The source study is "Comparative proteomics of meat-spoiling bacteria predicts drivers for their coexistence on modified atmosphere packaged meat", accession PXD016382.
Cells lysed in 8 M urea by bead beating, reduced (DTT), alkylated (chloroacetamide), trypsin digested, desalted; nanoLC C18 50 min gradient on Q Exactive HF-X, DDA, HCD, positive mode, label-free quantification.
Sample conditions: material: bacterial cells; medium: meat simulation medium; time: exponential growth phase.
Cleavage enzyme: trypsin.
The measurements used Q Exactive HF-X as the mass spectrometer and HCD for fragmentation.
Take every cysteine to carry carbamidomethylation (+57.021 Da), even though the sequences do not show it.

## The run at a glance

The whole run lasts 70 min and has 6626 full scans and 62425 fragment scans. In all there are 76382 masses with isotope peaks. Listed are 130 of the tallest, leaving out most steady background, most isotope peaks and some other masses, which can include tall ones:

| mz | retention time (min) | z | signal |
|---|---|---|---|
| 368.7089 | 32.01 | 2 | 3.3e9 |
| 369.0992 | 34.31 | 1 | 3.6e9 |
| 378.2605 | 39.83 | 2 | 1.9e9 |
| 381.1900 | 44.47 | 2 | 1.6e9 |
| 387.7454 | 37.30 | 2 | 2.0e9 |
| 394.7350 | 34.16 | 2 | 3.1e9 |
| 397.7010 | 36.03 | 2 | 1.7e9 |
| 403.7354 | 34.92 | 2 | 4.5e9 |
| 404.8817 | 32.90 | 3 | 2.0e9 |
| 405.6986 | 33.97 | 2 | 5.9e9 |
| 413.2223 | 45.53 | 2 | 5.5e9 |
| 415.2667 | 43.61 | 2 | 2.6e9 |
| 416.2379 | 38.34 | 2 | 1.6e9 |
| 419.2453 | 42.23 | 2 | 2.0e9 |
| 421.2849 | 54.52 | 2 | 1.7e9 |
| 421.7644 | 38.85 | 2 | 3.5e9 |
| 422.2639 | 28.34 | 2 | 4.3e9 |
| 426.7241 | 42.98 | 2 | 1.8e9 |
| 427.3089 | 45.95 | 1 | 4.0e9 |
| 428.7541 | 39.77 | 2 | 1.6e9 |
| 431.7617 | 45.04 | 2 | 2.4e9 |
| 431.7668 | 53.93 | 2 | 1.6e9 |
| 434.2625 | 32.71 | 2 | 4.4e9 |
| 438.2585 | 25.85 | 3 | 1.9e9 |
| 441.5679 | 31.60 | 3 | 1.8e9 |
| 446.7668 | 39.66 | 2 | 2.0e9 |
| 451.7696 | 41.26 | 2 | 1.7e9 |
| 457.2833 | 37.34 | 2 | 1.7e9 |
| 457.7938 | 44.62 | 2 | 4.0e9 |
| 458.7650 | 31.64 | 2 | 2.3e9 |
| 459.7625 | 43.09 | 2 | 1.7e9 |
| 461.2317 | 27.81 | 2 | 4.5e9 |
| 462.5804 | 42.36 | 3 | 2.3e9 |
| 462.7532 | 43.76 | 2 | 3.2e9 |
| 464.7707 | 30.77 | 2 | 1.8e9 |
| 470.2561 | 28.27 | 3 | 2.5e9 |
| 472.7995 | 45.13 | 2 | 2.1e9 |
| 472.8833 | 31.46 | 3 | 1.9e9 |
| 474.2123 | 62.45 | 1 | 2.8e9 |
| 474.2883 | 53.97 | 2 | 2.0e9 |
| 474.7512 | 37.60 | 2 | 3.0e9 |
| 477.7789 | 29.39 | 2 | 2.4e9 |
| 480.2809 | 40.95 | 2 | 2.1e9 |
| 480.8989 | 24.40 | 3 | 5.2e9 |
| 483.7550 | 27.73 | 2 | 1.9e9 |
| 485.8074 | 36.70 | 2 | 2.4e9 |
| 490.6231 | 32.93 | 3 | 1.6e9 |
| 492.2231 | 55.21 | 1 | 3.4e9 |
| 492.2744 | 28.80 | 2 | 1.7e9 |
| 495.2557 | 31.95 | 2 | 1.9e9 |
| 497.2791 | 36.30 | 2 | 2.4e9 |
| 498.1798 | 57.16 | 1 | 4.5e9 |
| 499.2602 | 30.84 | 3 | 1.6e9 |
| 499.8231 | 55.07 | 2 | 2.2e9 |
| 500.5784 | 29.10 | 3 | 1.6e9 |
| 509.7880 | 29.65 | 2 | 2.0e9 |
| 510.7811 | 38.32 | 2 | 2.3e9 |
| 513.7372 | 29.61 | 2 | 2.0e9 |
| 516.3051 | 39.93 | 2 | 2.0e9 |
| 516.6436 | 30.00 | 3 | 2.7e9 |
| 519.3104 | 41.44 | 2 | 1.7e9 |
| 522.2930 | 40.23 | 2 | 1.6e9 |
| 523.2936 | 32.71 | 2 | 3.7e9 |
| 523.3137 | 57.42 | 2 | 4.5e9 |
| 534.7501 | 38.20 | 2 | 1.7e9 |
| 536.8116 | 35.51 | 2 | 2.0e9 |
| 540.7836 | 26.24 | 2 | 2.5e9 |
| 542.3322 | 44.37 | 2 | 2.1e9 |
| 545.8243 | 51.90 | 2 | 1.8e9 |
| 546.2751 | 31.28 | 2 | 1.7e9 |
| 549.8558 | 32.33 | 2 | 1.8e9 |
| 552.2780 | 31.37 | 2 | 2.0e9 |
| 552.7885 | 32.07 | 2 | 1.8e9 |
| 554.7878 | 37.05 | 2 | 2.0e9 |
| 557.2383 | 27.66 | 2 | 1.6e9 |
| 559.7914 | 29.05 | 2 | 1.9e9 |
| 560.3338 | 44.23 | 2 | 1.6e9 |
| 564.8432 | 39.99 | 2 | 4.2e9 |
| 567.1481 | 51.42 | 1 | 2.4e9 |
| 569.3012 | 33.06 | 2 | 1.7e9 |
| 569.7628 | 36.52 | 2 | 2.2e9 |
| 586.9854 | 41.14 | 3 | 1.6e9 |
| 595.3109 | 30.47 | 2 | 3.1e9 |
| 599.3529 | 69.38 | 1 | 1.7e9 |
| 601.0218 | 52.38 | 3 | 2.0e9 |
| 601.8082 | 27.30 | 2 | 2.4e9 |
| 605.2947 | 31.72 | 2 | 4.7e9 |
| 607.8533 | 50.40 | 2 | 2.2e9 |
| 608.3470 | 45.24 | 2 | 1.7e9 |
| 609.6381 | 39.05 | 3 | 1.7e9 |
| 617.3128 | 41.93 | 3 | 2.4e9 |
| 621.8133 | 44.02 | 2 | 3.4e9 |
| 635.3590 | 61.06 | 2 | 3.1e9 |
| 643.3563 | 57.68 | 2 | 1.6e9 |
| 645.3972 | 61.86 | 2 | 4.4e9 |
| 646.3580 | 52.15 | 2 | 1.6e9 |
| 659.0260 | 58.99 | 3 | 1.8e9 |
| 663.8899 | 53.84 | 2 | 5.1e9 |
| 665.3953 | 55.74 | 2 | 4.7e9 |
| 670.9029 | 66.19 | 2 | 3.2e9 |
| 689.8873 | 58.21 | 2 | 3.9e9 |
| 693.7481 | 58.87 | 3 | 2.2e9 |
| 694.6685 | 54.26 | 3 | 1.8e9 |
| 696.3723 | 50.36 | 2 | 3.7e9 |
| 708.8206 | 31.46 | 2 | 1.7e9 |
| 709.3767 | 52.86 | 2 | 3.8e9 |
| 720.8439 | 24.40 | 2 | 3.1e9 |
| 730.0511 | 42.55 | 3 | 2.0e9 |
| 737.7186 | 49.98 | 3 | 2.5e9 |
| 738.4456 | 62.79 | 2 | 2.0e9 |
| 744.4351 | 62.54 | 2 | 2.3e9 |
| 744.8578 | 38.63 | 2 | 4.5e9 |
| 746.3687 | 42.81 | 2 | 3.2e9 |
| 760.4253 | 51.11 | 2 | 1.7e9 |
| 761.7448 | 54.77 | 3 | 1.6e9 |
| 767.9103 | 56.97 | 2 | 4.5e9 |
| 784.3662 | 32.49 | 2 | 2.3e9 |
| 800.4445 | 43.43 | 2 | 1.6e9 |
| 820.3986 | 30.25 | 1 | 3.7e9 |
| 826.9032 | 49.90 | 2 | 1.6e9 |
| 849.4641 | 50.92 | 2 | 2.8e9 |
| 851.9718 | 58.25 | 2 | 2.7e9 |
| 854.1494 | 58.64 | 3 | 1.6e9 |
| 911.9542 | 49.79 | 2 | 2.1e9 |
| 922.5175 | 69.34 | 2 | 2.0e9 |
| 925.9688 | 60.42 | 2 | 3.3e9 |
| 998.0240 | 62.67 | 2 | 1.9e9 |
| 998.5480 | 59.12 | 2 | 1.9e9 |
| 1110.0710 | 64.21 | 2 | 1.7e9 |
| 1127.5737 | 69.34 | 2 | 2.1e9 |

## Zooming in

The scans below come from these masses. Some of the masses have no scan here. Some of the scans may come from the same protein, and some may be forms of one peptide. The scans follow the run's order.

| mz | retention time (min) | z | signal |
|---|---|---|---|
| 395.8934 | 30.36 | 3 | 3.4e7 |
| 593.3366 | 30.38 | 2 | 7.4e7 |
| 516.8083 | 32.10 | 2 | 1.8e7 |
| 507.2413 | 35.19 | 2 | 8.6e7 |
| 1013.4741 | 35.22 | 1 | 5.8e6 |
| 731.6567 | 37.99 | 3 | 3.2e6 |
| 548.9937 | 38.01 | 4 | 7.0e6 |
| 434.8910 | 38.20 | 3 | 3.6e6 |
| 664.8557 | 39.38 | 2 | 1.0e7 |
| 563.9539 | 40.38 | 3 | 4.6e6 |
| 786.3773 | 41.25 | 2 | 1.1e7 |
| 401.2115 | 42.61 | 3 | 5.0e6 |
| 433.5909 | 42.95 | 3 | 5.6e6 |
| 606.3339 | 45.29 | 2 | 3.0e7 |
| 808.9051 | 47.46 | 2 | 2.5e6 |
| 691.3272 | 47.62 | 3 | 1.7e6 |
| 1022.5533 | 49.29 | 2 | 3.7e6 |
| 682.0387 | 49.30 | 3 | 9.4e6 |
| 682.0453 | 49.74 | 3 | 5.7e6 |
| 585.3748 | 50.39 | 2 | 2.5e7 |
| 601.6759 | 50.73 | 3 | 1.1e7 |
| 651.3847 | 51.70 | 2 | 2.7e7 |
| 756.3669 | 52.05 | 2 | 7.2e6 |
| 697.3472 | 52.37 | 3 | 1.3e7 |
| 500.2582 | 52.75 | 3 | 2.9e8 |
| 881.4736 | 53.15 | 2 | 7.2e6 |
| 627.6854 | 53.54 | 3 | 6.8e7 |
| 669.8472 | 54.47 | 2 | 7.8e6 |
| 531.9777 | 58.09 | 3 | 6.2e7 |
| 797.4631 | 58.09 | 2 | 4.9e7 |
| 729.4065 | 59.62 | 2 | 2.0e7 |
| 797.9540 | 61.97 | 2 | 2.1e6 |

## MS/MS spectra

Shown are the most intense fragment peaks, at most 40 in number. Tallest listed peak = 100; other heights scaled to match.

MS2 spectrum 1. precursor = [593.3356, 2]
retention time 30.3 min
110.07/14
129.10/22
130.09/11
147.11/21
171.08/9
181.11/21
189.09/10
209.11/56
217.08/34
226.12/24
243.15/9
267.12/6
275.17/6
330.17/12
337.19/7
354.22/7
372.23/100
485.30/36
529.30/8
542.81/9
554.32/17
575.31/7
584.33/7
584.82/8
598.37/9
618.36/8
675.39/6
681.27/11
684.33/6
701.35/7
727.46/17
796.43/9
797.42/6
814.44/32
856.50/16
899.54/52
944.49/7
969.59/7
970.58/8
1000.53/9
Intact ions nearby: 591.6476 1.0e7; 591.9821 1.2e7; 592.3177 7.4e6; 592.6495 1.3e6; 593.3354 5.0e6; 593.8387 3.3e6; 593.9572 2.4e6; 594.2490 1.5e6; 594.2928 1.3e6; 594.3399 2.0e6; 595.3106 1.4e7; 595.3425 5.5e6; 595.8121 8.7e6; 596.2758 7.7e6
Ions assigned:
147.11 → y1+ +K
275.17 → y2+ +Q
372.23 → y3+ +P
727.46 → y6+ +NKI
856.50 → y7+ +E
969.59 → y8+ +L
485.30 → y8++
542.81 → y9++ +D
217.08 → b2+ +TD
330.17 → b3+ +L
701.35 → b6+ +ENK
814.44 → b7+ +I
129.10 → y1-H2O+
130.09 → y1-NH3+
354.22 → y3-H2O+
684.33 → b6-NH3+
796.43 → b7-H2O+
797.42 → b7-NH3+
189.09 → a2+
584.33 → p-H2O++
584.82 → p-NH3++
226.12 → int PQ
243.15 → int NK
970.58 → y8+ M+1
Interpretation: TDLENKIPQK
Estimated probability: 99%

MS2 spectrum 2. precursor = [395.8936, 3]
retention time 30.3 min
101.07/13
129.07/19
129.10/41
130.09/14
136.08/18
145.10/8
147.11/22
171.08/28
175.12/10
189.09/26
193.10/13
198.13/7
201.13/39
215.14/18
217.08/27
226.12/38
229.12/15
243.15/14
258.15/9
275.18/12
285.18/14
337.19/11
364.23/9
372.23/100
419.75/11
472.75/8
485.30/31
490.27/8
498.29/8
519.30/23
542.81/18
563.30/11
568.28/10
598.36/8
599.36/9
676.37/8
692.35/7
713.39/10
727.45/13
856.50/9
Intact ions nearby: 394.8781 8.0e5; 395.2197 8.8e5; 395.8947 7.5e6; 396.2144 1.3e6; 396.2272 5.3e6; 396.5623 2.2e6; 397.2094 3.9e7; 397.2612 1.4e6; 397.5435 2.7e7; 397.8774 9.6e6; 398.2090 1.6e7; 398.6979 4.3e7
The same neutral mass as scan 1, at another charge and at about the same time. Shared peaks include scan 1's b2+, y1+, y2+, y3+, y6+, y7+, y8++ and y9++.
Ions assigned:
147.11 → y1+ +K
275.18 → y2+ +Q
372.23 → y3+ +P
727.45 → y6+ +NKI
364.23 → y6++
856.50 → y7+ +E
485.30 → y8++ +L
542.81 → y9++ +D
217.08 → b2+ +TD
129.10 → y1-H2O+
130.09 → y1-NH3+
258.15 → y2-NH3+
419.75 → y7-H2O++
189.09 → a2+
198.13 → int PQ-CO
201.13 → int DL-CO
226.12 → int PQ
229.12 → int DL
101.07 → imm(Q)
Interpretation: TDLENKIPQK
Estimated probability: 98%

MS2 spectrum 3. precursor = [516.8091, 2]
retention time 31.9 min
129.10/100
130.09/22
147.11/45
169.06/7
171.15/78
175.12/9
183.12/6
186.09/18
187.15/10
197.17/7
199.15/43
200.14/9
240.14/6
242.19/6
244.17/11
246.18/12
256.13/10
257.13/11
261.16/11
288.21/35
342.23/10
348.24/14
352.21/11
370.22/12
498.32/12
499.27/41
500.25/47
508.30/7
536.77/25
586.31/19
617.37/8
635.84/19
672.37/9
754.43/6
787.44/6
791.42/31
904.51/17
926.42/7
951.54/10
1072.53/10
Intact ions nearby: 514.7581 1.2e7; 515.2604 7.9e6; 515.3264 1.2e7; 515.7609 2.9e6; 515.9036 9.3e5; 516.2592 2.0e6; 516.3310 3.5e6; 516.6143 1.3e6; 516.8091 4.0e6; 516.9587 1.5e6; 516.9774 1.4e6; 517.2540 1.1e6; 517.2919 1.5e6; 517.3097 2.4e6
Ions assigned:
147.11 → y1+ +K
246.18 → y2+ +V
791.42 → y7+
904.51 → y8+ +L
242.19 → b2+ +KL
787.44 → b7+
129.10 → y1-H2O+
130.09 → y1-NH3+
672.37 → y6-H2O+
Interpretation: KLTESDIVK
Estimated probability: 99%

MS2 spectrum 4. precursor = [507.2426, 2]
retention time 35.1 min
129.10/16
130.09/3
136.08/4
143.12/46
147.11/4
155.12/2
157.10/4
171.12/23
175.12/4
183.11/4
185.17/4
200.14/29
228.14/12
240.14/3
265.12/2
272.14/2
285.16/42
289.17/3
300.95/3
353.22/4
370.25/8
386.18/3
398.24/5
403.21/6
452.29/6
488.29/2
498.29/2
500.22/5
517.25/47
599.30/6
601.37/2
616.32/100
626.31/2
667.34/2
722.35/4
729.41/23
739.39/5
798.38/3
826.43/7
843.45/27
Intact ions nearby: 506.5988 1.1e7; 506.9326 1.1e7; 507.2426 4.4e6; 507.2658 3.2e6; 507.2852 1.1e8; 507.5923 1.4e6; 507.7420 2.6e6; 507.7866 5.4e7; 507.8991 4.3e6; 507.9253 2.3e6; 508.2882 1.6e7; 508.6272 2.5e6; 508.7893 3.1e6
Ions assigned:
147.11 → y1+ +K
667.34 → y5+
798.38 → y6+ +M
130.09 → y1-NH3+
136.08 → imm(Y)
Interpretation: NTMEEYVK
Estimated probability: 90%

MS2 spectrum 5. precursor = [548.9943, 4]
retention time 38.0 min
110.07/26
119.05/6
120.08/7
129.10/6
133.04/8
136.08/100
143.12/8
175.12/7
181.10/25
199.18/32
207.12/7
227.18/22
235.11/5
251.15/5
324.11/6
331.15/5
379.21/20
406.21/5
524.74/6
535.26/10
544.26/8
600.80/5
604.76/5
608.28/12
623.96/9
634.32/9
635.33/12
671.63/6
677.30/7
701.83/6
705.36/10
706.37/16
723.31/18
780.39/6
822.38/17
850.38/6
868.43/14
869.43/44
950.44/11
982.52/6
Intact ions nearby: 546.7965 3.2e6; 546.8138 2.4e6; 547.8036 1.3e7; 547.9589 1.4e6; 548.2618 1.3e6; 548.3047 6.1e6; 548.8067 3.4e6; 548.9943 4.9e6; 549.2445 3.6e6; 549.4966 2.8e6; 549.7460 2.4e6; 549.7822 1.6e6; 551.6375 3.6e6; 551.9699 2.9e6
Ions assigned:
175.12 → y1+ +R
379.21 → y3+ +FG
608.28 → y5+ +ND
723.31 → y6+ +D
822.38 → y7+ +V
950.44 → y8+ +Q
544.26 → y9++ +H
600.80 → y10++ +I
701.83 → y12++ +SD
850.38 → y14++ +CH
623.96 → y16+++ +GI
677.30 → y17+++ +C
324.11 → b2+ +YC
535.26 → y9-H2O++
251.15 → int IH
331.15 → int CGI
110.07 → imm(H)
120.08 → imm(F)
133.04 → imm(C(cam))
136.08 → imm(Y)
Interpretation: YCGICHSDIHQVDNDFGR
Estimated probability: 99%
Another precursor seems to contribute: ILYAVESGSR, charge 2, m/z 547.80; its peaks: b2+ 227.18, y4+ 406.21, y6+ 634.32, y7+ 705.36, y8+ 868.43

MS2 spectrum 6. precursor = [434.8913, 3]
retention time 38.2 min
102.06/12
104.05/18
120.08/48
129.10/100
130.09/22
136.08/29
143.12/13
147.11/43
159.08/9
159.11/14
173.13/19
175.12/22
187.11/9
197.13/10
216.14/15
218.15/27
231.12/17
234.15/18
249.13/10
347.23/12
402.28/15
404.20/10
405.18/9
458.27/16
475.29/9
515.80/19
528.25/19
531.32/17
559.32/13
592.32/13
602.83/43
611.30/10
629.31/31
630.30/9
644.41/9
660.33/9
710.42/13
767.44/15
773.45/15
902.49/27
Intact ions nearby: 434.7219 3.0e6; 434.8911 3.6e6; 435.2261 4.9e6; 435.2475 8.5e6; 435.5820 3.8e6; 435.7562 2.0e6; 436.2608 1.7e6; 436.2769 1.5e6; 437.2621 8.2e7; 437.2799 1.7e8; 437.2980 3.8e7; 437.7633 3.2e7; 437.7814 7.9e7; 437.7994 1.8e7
Ions assigned: no ion series assigned
Interpretation: unknown

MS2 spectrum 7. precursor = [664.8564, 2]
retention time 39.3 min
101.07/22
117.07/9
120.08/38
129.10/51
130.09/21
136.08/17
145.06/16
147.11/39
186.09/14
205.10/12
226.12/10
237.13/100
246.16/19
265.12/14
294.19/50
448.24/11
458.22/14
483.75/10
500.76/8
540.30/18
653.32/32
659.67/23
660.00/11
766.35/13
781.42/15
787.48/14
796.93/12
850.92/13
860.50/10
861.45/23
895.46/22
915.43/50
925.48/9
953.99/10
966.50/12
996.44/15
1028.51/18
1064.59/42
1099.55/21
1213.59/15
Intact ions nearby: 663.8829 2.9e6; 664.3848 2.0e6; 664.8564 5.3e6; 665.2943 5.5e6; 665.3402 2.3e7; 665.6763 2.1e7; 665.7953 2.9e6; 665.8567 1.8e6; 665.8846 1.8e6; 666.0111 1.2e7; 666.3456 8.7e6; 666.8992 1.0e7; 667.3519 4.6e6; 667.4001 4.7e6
Ions assigned:
147.11 → y1+ +K
787.48 → y7+
1064.59 → y10+ +GGY
265.12 → b2+ +TY
130.09 → y1-NH3+
237.13 → a2+
136.08 → imm(Y)
Interpretation: TYGGYSQNIVVK
Estimated probability: 90%

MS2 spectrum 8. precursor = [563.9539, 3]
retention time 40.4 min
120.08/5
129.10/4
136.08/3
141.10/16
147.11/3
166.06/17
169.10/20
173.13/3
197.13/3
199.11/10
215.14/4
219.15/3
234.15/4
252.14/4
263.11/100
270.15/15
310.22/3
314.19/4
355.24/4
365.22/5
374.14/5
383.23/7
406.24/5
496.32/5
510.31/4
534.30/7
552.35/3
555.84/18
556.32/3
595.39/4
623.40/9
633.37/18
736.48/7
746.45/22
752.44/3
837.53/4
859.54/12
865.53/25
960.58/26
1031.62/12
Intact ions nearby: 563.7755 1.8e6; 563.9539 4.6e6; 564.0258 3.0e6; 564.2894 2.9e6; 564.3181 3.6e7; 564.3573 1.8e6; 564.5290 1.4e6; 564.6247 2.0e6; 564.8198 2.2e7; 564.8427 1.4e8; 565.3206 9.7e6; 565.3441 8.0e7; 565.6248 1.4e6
Ions assigned:
219.15 → a2+
120.08 → imm(F)
136.08 → imm(Y)
Interpretation: VFQAVDKNYSSFER
Estimated probability: 60%

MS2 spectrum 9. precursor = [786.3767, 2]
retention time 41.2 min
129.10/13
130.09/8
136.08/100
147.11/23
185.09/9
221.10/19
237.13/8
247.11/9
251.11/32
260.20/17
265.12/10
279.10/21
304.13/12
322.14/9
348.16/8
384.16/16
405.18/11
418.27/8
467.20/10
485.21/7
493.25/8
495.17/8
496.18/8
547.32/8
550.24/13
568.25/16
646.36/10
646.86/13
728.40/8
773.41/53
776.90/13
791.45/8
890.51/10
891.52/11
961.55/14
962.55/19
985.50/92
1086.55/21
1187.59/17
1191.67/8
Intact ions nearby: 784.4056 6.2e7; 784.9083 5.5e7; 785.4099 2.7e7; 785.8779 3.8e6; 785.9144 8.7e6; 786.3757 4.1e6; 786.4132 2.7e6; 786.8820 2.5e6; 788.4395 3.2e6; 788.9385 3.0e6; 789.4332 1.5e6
Ions assigned:
147.11 → y1+ +K
260.20 → y2+ +L
418.27 → y4+ +AS
547.32 → y5+ +E
773.41 → y7+ +PE
985.50 → y9+ +PD
493.25 → y9++
1086.55 → y10+ +T
1187.59 → y11+ +T
221.10 → b2+ +YG
384.16 → b3+ +Y
485.21 → b4+ +T
129.10 → y1-H2O+
130.09 → y1-NH3+
467.20 → b4-H2O+
568.25 → b5-H2O+
237.13 → int YT-CO
247.11 → int YT-H2O
265.12 → int YT
304.13 → int GYT-H2O
322.14 → int GYT
136.08 → imm(Y)
Interpretation: YGYTTPDPEEASLK isolated at M+1
Estimated probability: 99%

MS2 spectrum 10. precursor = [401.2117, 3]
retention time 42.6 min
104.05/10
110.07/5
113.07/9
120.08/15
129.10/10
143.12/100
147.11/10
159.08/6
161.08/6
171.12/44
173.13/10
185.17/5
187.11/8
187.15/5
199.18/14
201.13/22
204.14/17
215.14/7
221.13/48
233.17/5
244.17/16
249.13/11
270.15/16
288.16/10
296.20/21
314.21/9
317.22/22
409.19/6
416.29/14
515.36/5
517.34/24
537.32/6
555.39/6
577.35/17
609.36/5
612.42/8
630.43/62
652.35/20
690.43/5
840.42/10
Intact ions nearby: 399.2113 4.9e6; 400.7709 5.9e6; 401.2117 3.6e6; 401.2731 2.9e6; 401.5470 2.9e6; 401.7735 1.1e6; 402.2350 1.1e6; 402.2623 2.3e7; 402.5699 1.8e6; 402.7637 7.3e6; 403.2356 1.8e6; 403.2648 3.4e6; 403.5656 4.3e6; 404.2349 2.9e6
Ions assigned:
147.11 → y1+ +K
244.17 → y2+ +P
537.32 → y5+ +GVH
652.35 → y6+ +N[Deamidated]
840.42 → y8+ +GM
249.13 → b2+ +TF
129.10 → y1-H2O+
221.13 → a2+
409.19 → int N[Deamidated]GVH
104.05 → imm(M)
110.07 → imm(H)
120.08 → imm(F)
Interpretation: TFLGMN[Deamidated]GVHPK
Estimated probability: 90%

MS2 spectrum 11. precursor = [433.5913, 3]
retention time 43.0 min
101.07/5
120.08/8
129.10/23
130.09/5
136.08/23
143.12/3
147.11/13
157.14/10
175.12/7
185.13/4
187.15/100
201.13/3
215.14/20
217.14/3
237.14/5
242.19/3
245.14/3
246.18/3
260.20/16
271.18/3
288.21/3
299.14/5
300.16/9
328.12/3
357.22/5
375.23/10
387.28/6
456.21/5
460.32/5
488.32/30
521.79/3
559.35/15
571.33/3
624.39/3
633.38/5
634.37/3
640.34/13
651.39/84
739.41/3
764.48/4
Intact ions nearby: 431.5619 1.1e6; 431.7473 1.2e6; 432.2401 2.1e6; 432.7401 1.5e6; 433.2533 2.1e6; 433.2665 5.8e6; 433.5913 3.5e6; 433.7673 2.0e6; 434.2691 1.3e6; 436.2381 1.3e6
Ions assigned:
147.11 → y1+ +K
260.20 → y2+ +I
375.23 → y3+ +D
559.35 → y5+ +AI
185.13 → b2+ +AL
640.34 → b6+
739.41 → b7+ +V
129.10 → y1-H2O+
130.09 → y1-NH3+
242.19 → y2-H2O+
357.22 → y3-H2O+
157.14 → a2+
Interpretation: ALKPDDVAIDIK isolated at M+1
Estimated probability: 99%

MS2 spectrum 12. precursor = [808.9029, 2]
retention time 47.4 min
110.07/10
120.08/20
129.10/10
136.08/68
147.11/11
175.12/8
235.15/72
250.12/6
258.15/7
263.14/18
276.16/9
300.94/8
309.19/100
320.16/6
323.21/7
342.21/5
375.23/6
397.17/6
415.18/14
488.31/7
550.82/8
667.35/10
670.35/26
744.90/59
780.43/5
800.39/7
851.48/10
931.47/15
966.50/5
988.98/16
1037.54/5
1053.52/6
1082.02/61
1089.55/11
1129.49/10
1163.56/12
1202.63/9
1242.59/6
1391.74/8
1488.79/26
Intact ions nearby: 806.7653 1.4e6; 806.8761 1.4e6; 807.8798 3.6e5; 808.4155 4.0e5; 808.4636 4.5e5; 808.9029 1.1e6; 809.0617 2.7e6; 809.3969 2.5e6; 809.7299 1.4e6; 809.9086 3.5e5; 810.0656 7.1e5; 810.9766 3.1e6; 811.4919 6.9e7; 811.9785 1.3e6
Ions assigned:
147.11 → y1+ +K
276.16 → y2+ +E
375.23 → y3+ +V
488.31 → y4+ +I
1089.55 → y9+
1202.63 → y10+ +L
670.35 → y11++ +H
415.18 → b3+ +NYH
1129.49 → b9+
1242.59 → b10+ +I
129.10 → y1-H2O+
258.15 → y2-H2O+
397.17 → b3-H2O+
250.12 → a2+
800.39 → p-NH3++
342.21 → int LDI
110.07 → imm(H)
136.08 → imm(Y)
Interpretation: NYHLDEELDIVEK
Estimated probability: 99%

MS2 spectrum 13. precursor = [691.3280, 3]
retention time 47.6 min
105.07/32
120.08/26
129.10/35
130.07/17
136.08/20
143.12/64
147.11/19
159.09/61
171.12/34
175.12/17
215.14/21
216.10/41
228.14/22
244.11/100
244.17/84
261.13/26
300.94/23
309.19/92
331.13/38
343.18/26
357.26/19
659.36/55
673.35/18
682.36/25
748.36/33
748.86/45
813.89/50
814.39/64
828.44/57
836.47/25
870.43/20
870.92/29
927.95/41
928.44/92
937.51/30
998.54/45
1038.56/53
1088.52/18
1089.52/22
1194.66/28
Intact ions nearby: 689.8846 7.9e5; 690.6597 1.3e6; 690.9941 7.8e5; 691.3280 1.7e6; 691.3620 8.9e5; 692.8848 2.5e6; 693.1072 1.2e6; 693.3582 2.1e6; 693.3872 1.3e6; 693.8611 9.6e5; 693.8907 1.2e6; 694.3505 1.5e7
Ions assigned:
175.12 → y1+ +R
748.36 → y12++
813.89 → y13++ +M
870.43 → y14++ +L
927.95 → y15++ +D
216.10 → b2+ +SQ
331.13 → b3+ +D
748.86 → y12++ M+1
814.39 → y13++ M+1
928.44 → y15++ M+1
Interpretation: SQDLMMELNCSESTIRR isolated at M+2
Estimated probability: 85%

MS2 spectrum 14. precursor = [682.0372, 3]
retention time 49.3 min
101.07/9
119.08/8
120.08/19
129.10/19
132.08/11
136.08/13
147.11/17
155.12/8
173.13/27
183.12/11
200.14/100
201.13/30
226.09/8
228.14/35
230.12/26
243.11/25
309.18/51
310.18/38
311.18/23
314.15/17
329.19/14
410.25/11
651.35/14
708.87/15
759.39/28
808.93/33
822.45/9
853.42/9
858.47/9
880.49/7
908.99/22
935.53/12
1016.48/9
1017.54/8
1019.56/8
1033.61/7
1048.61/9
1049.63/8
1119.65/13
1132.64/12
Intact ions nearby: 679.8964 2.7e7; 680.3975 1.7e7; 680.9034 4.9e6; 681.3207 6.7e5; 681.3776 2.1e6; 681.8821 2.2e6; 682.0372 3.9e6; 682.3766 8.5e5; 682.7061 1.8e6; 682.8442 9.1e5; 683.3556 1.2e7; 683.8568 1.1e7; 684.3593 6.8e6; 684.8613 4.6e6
Ions assigned:
147.11 → y1+ +K
310.18 → y2+ +Y
880.49 → y8+
1017.54 → y9+ +H
651.35 → y12++ +GVQ
708.87 → y13++ +N[Deamidated]
759.39 → y14++ +T
808.93 → y15++ +V
858.47 → y16++ +V
908.99 → y17++ +T
228.14 → b2+ +NI
329.19 → b3+ +T
129.10 → y1-H2O+
311.18 → b3-H2O+
410.25 → b4-H2O+
200.14 → a2+
173.13 → int TV-CO
183.12 → int TV-H2O
201.13 → int TV
101.07 → imm(Q)
136.08 → imm(Y)
Interpretation: NITVVTN[Deamidated]GVQHASLLADYK
Estimated probability: 98%

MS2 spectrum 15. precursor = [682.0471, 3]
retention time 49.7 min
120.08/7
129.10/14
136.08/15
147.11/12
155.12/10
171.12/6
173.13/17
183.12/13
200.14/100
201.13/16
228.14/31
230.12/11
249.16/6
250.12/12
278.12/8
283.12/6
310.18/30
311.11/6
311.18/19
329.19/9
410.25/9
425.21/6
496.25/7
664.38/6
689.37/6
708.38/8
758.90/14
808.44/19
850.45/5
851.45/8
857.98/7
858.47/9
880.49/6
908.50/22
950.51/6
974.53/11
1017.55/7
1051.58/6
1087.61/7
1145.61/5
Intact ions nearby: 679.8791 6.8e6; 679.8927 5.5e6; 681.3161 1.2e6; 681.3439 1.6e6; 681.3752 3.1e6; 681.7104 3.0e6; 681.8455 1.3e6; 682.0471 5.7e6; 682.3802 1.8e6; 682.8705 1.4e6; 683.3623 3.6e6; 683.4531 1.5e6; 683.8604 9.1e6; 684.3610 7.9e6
Ions assigned:
147.11 → y1+ +K
310.18 → y2+ +Y
425.21 → y3+ +D
496.25 → y4+ +A
880.49 → y8+
1017.55 → y9+ +H
1145.61 → y10+ +Q
708.38 → y13++ +NGV
758.90 → y14++ +T
808.44 → y15++ +V
857.98 → y16++ +V
908.50 → y17++ +T
228.14 → b2+ +NI
329.19 → b3+ +T
129.10 → y1-H2O+
311.18 → b3-H2O+
410.25 → b4-H2O+
858.47 → b17-H2O++
200.14 → a2+
173.13 → int TV-CO
183.12 → int TV-H2O
201.13 → int TV
136.08 → imm(Y)
Interpretation: NITVVTNGVQHASLLADYK isolated at M+1
Estimated probability: 99%

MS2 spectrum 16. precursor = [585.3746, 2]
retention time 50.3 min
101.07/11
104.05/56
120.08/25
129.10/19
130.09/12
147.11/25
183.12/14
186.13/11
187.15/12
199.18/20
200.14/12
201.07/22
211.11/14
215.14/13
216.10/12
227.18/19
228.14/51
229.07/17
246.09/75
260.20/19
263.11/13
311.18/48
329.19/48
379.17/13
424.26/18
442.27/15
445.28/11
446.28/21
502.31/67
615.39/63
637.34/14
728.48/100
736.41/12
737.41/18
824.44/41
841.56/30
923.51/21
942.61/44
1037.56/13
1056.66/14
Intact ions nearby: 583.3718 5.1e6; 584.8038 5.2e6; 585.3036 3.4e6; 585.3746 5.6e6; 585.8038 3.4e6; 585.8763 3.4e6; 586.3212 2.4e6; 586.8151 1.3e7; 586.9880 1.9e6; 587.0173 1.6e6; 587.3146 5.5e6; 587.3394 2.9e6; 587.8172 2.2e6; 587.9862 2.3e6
Ions assigned:
147.11 → y1+ +K
260.20 → y2+ +L
445.28 → y4+ +GQ
502.31 → y5+ +G
615.39 → y6+ +I
728.48 → y7+ +L
841.56 → y8+ +I
942.61 → y9+ +T
1056.66 → y10+ +N
228.14 → b2+ +IN
329.19 → b3+ +T
442.27 → b4+ +I
129.10 → y1-H2O+
130.09 → y1-NH3+
211.11 → b2-NH3+
311.18 → b3-H2O+
424.26 → b4-H2O+
200.14 → a2+
187.15 → int TI-CO
199.18 → int IL-CO
215.14 → int TI
216.10 → int NT
227.18 → int IL
101.07 → imm(Q)
Interpretation: INTILIGGQLK
Estimated probability: 99%
Another precursor seems to contribute: MNVSYQWLK, charge 2, m/z 584.80; its peaks: b2+ 246.09, y3+ 446.28, y5+ 737.41, y6+ 824.44, y7+ 923.51, y8+ 1037.56

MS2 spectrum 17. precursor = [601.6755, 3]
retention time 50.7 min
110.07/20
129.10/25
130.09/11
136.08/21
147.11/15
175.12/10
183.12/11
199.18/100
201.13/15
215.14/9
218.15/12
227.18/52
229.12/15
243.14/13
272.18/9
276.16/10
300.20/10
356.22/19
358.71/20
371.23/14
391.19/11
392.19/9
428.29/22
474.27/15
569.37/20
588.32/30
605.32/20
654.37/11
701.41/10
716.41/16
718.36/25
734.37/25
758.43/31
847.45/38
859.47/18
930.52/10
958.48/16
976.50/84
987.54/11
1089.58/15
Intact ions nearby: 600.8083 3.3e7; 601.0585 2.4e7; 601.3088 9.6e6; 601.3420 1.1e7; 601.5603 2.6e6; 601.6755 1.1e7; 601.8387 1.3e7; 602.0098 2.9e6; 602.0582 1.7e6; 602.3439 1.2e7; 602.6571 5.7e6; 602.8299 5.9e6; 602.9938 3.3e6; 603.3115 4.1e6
Ions assigned:
175.12 → y1+ +R
474.27 → y4+ +AVE
588.32 → y5+ +N
758.43 → y7+ +GL
859.47 → y8+ +T
930.52 → y9+ +A
987.54 → y10+ +G
569.37 → b5+
716.41 → b6+ +M[Oxidation]
358.71 → b6++
Interpretation: KVDLIM[Oxidation]VGATGLNAVER isolated at M+1
Estimated probability: 99%

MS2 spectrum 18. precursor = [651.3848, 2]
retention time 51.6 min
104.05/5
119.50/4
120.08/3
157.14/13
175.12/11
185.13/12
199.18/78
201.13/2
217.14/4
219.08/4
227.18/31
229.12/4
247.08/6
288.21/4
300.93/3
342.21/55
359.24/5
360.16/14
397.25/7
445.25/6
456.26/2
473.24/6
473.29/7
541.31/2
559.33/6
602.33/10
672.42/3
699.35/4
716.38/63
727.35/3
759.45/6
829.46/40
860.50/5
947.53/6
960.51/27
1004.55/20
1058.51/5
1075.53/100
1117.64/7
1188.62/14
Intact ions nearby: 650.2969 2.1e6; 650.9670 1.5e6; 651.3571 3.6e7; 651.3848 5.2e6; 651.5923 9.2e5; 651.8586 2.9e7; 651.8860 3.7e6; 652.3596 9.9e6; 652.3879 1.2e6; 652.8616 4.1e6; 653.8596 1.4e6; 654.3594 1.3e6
Ions assigned:
175.12 → y1+ +R
359.24 → y3+ +LA
559.33 → y5+ +AE
672.42 → y6+ +I
759.45 → y7+ +S
860.50 → y8+ +T
947.53 → y9+ +S
1004.55 → y10+ +G
1117.64 → y11+ +I
185.13 → b2+ +AI
541.31 → y5-H2O+
157.14 → a2+
Interpretation: AIIGSTSIAELAR
Estimated probability: 99%
Another precursor seems to contribute: ILDMINENALR, charge 2, m/z 651.36; its peaks: b2+ 227.18, y2+ 288.21, b3+ 342.21, y5+ 602.33, y6+ 716.38, y7+ 829.46, y8+ 960.51, y9+ 1075.53, y10+ 1188.62

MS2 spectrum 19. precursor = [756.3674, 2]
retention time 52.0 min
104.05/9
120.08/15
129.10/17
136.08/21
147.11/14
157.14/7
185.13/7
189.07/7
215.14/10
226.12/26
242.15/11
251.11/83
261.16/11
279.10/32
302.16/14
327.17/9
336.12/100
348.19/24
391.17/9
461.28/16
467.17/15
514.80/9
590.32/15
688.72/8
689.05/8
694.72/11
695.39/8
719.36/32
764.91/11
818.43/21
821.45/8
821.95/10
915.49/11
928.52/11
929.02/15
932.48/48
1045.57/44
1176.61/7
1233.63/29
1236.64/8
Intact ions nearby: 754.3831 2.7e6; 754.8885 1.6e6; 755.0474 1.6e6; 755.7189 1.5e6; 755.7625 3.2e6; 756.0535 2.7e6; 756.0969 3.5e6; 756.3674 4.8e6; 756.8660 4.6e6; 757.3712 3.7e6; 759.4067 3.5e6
Ions assigned:
147.11 → y1+ +K
261.16 → y2+ +N
348.19 → y3+ +S
461.28 → y4+ +L
590.32 → y5+ +E
719.36 → y6+ +E
818.43 → y7+ +V
932.48 → y8+ +N
1045.57 → y9+ +L
1176.61 → y10+ +M
1233.63 → y11+ +G
279.10 → b2+ +DY
336.12 → b3+ +G
467.17 → b4+ +M
129.10 → y1-H2O+
251.11 → a2+
189.07 → int GM
302.16 → int GML
104.05 → imm(M)
136.08 → imm(Y)
Interpretation: DYGMLNVEELSNK
Estimated probability: 99%

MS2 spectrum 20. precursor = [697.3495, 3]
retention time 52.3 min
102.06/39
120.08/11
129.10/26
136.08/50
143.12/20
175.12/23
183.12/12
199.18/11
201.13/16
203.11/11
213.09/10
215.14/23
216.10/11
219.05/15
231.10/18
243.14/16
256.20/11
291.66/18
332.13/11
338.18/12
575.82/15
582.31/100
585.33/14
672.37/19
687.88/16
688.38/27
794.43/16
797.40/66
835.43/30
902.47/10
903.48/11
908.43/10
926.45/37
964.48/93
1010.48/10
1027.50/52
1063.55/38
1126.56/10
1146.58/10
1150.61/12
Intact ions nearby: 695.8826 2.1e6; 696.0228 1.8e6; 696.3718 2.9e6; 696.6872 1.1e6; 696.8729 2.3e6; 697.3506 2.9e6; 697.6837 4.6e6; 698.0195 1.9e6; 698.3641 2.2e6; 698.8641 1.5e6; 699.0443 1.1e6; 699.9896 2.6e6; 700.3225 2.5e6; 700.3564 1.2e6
Ions assigned:
175.12 → y1+ +R
338.18 → y2+ +Y
582.31 → y4+ +PF
291.66 → y4++
797.40 → y6+ +TN
926.45 → y7+ +E
1027.50 → y8+ +T
1126.56 → y9+ +V
585.33 → b5+
672.37 → b6+ +S
835.43 → b7+ +Y
964.48 → b8+ +E
1063.55 → b9+ +V
908.43 → y7-H2O+
1010.48 → y8-NH3+
1146.58 → b10-H2O+
183.12 → int VT-H2O
201.13 → int VT
203.11 → int TE-CO
213.09 → int TE-H2O
216.10 → int TN
231.10 → int TE
102.06 → imm(E)
120.08 → imm(F)
136.08 → imm(Y)
Interpretation: KLDLDSYEVTETNPFYR
Estimated probability: 99%

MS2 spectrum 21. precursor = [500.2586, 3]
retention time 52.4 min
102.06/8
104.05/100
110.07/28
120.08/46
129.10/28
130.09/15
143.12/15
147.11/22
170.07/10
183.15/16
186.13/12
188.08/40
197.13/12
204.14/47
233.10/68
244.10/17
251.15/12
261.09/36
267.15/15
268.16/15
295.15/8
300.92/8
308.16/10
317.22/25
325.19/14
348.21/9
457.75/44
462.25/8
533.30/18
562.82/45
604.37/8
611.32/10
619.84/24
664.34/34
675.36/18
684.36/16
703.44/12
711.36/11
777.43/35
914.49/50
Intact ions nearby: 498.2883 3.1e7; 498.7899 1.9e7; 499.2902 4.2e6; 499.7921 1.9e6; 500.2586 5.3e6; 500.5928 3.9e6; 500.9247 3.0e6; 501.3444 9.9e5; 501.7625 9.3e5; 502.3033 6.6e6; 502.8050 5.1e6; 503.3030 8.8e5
Ions assigned: no ion series assigned
Interpretation: unknown

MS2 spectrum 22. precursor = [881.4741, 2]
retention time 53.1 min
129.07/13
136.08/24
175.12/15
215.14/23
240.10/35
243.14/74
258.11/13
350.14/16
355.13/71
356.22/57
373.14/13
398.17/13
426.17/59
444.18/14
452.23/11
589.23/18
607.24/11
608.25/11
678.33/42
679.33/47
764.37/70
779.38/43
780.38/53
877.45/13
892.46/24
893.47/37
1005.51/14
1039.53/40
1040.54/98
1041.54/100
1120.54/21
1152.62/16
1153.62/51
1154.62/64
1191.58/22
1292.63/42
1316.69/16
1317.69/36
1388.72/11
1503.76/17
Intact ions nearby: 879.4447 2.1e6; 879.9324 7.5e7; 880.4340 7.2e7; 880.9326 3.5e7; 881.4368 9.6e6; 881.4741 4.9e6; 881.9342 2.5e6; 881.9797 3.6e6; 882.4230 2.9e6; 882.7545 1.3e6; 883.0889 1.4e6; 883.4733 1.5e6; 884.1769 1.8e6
Ions assigned:
175.12 → y1+ +R
764.37 → y6+
877.45 → y7+ +I
1005.51 → y8+ +Q
1120.54 → y9+ +D
1191.58 → y10+ +A
1292.63 → y11+ +T
243.14 → b2+ +IE
356.22 → b3+ +L
215.14 → a2+
136.08 → imm(Y)
Interpretation: IELITADQIPEAYER isolated at M+1
Estimated probability: 99%

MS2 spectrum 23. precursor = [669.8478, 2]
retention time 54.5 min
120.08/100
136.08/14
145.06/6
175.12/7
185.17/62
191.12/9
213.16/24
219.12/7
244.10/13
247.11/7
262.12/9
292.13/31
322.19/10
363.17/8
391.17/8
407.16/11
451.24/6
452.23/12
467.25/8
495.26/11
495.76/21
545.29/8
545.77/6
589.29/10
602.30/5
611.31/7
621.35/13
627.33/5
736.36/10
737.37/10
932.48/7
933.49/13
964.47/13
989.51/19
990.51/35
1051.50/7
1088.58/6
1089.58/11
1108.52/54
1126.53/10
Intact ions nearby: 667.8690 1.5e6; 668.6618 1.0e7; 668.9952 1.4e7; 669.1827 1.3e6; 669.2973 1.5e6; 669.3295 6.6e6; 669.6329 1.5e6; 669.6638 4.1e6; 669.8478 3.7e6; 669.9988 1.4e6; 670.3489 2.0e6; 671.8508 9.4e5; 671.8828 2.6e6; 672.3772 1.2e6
Ions assigned:
175.12 → y1+ +R
322.19 → y2+ +F
451.24 → y3+ +E
621.35 → y5+ +GI
736.36 → y6+ +D
1126.53 → y10+
213.16 → b2+ +VL
964.47 → y8-H2O+
1051.50 → y9-H2O+
1108.52 → y10-H2O+
611.31 → y11-H2O++
185.17 → a2+
145.06 → int GS
391.17 → int GSM[Oxidation]V
120.08 → imm(F)
Interpretation: VLGSM[Oxidation]VDGIEFR
Estimated probability: 75%

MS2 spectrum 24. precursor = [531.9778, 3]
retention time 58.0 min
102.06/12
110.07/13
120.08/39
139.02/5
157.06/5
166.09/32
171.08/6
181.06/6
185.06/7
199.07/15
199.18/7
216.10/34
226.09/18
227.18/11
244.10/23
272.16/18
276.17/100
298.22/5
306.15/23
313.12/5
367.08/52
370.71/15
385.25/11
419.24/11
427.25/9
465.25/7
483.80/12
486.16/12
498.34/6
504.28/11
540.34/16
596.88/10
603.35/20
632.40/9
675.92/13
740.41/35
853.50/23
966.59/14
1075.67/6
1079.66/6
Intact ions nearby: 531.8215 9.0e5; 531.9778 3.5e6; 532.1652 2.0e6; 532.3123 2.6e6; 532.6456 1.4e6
Ions assigned:
276.17 → y2+ +TR
504.28 → y4+ +ID
603.35 → y5+ +V
740.41 → y6+ +H
370.71 → y6++
853.50 → y7+ +L
427.25 → y7++
966.59 → y8+ +L
483.80 → y8++
1079.66 → y9+ +L
540.34 → y9++
596.88 → y10++ +L
632.40 → y11++ +A
675.92 → y12++ +S
244.10 → b2+ +NE
226.09 → b2-H2O+
313.12 → b3-H2O+
216.10 → a2+
199.18 → int LL-CO
227.18 → int LL
272.16 → int SAL
298.22 → int ALL
385.25 → int SALL
465.25 → int HVID
102.06 → imm(E)
110.07 → imm(H)
Interpretation: NESALLLLHVIDTR
Estimated probability: 99%

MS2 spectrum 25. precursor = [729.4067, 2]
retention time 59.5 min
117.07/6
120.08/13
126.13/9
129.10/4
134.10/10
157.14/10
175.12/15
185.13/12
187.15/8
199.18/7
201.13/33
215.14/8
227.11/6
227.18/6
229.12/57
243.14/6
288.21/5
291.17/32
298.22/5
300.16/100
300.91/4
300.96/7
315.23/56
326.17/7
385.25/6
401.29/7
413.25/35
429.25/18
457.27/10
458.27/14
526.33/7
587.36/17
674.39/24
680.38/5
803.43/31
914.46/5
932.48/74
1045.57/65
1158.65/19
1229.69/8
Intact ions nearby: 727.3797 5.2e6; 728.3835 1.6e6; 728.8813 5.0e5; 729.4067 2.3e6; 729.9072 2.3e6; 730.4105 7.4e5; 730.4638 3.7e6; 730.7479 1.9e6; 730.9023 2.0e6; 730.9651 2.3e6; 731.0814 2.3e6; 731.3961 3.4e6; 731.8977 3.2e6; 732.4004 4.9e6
Ions assigned:
175.12 → y1+ +R
288.21 → y2+ +I
401.29 → y3+ +L
587.36 → y5+ +GE
674.39 → y6+ +S
803.43 → y7+ +E
932.48 → y8+ +E
1045.57 → y9+ +L
1158.65 → y10+ +L
1229.69 → y11+ +A
229.12 → b2+ +DL
300.16 → b3+ +A
413.25 → b4+ +L
526.33 → b5+ +L
914.46 → y8-H2O+
201.13 → a2+
385.25 → a4+
157.14 → int LA-CO
185.13 → int LA
199.18 → int LL-CO
215.14 → int LE-CO
227.18 → int LL
243.14 → int LE
298.22 → int LAL
Interpretation: DLALLEESGELIR
Estimated probability: 99%

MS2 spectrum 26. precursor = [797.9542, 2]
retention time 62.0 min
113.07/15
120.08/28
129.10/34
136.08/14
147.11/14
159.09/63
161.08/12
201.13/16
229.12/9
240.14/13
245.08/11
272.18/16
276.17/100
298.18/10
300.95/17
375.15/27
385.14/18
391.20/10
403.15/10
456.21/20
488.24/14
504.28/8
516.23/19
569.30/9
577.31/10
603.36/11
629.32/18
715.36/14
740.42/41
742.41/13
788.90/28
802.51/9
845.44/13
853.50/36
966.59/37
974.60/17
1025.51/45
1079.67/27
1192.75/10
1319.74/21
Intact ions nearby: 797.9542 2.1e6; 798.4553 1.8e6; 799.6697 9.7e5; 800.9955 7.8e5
Relative to scan 24, the neutral mass is about 0.98 Da heavier. The peaks in common include that scan's y2+, y4+, y5+, y6+, y7+, y8+ and y9+. Moved by the same mass: that scan's b2+ to 245.08.
Ions assigned:
276.17 → y2+ +TR
391.20 → y3+ +D
504.28 → y4+ +I
603.36 → y5+ +V
740.42 → y6+ +H
853.50 → y7+ +L
966.59 → y8+ +L
1079.67 → y9+ +L
1192.75 → y10+ +L
245.08 → b2+ +N[Deamidated]E
403.15 → b4+ +SA
516.23 → b5+ +L
629.32 → b6+ +L
742.41 → b7+ +L
1319.74 → b12+
385.14 → b4-H2O+
375.15 → a4+
488.24 → a5+
201.13 → int ID-CO
229.12 → int ID
Interpretation: N[Deamidated]ESALLLLHVIDTR
Estimated probability: 99%

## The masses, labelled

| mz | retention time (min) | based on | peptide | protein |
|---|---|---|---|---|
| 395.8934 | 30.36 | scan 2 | TDLENKIPQK | Universal stress protein (A0AAW9JTQ2) |
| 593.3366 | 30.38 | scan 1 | TDLENKIPQK | Universal stress protein (A0AAW9JTQ2) |
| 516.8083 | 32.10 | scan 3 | KLTESDIVK | DeoR/GlpR family DNA-binding transcription regulator (A0AAW9JUA1) |
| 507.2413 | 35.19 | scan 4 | NTMEEYVK | Universal stress protein (A0AAW9JTQ2) |
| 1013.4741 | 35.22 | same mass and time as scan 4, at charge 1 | NTMEEYVK | Universal stress protein (A0AAW9JTQ2) |
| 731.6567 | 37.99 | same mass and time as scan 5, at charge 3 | YCGICHSDIHQVDNDFGR | NAD(P)-dependent alcohol dehydrogenase (A0AAW9KB76) |
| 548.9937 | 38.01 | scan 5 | YCGICHSDIHQVDNDFGR | NAD(P)-dependent alcohol dehydrogenase (A0AAW9KB76) |
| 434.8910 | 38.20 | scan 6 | not assigned | - |
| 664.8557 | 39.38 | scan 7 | TYGGYSQNIVVK | NAD(P)-dependent alcohol dehydrogenase (A0AAW9KB76) |
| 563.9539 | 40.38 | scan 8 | VFQAVDKNYSSFER (uncertain) | NAD(P)-dependent alcohol dehydrogenase (A0AAW9KB76), if the peptide is right |
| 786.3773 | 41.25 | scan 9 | YGYTTPDPEEASLK isolated at M+1 | DeoR/GlpR family DNA-binding transcription regulator (A0AAW9JUA1) |
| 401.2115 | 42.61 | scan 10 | TFLGMN[Deamidated]GVHPK | DeoR/GlpR family DNA-binding transcription regulator (A0AAW9JUA1) |
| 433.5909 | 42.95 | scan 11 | ALKPDDVAIDIK isolated at M+1 | NAD(P)-dependent alcohol dehydrogenase (A0AAW9KB76) |
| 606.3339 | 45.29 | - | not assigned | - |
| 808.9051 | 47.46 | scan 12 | NYHLDEELDIVEK | DeoR/GlpR family DNA-binding transcription regulator (A0AAW9JUA1) |
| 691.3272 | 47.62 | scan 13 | SQDLMMELNCSESTIRR isolated at M+2 | DeoR/GlpR family DNA-binding transcription regulator (A0AAW9JUA1) |
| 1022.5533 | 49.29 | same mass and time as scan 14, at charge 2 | NITVVTN[Deamidated]GVQHASLLADYK | DeoR/GlpR family DNA-binding transcription regulator (A0AAW9JUA1) |
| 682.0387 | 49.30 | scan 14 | NITVVTN[Deamidated]GVQHASLLADYK | DeoR/GlpR family DNA-binding transcription regulator (A0AAW9JUA1) |
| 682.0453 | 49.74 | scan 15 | NITVVTNGVQHASLLADYK isolated at M+1 | DeoR/GlpR family DNA-binding transcription regulator (A0AAW9JUA1) |
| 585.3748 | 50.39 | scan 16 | INTILIGGQLK | DeoR/GlpR family DNA-binding transcription regulator (A0AAW9JUA1) |
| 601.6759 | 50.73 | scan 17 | KVDLIM[Oxidation]VGATGLNAVER isolated at M+1 | Universal stress protein (A0AAW9JTQ2) |
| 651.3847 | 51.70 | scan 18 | AIIGSTSIAELAR | DeoR/GlpR family DNA-binding transcription regulator (A0AAW9JUA1) |
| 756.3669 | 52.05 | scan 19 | DYGMLNVEELSNK | Helix-turn-helix domain-containing protein (A0AAW9K681) |
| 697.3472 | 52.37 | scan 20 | KLDLDSYEVTETNPFYR | nrdI |
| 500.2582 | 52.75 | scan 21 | not assigned | - |
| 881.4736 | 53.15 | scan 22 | IELITADQIPEAYER isolated at M+1 | NAD(P)-dependent alcohol dehydrogenase (A0AAW9KB76) |
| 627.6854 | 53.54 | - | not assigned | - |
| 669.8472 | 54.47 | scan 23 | VLGSM[Oxidation]VDGIEFR (uncertain) | - |
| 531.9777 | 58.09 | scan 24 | NESALLLLHVIDTR | Universal stress protein (A0AAW9JTQ2) |
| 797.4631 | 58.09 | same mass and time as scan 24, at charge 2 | NESALLLLHVIDTR | Universal stress protein (A0AAW9JTQ2) |
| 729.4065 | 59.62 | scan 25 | DLALLEESGELIR | DeoR/GlpR family DNA-binding transcription regulator (A0AAW9JUA1) |
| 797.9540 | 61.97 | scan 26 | N[Deamidated]ESALLLLHVIDTR | Universal stress protein (A0AAW9JTQ2) |

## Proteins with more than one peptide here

- Scans 1, 2, 4, 17, 24 and 26: 4 peptides of Universal stress protein (RAK27_16400, A0AAW9JTQ2). These scans cover residues 32-45, 67-74, 106-122 and 145-154 of its 154 residues.
- Scans 3, 9, 10, 12, 13, 14, 15, 16, 18 and 25: 9 peptides of DeoR/GlpR family DNA-binding transcription regulator (RAK27_05925, A0AAW9JUA1). These scans cover residues 13-51, 59-71, 115-144, 149-161 and 167-191 of its 250 residues.
- Scans 5, 7, 11 and 22: 4 peptides of NAD(P)-dependent alcohol dehydrogenase (RAK27_17310, A0AAW9KB76). These scans cover residues 29-58, 130-141 and 319-333 of its 350 residues. Scan 8 may belong here too.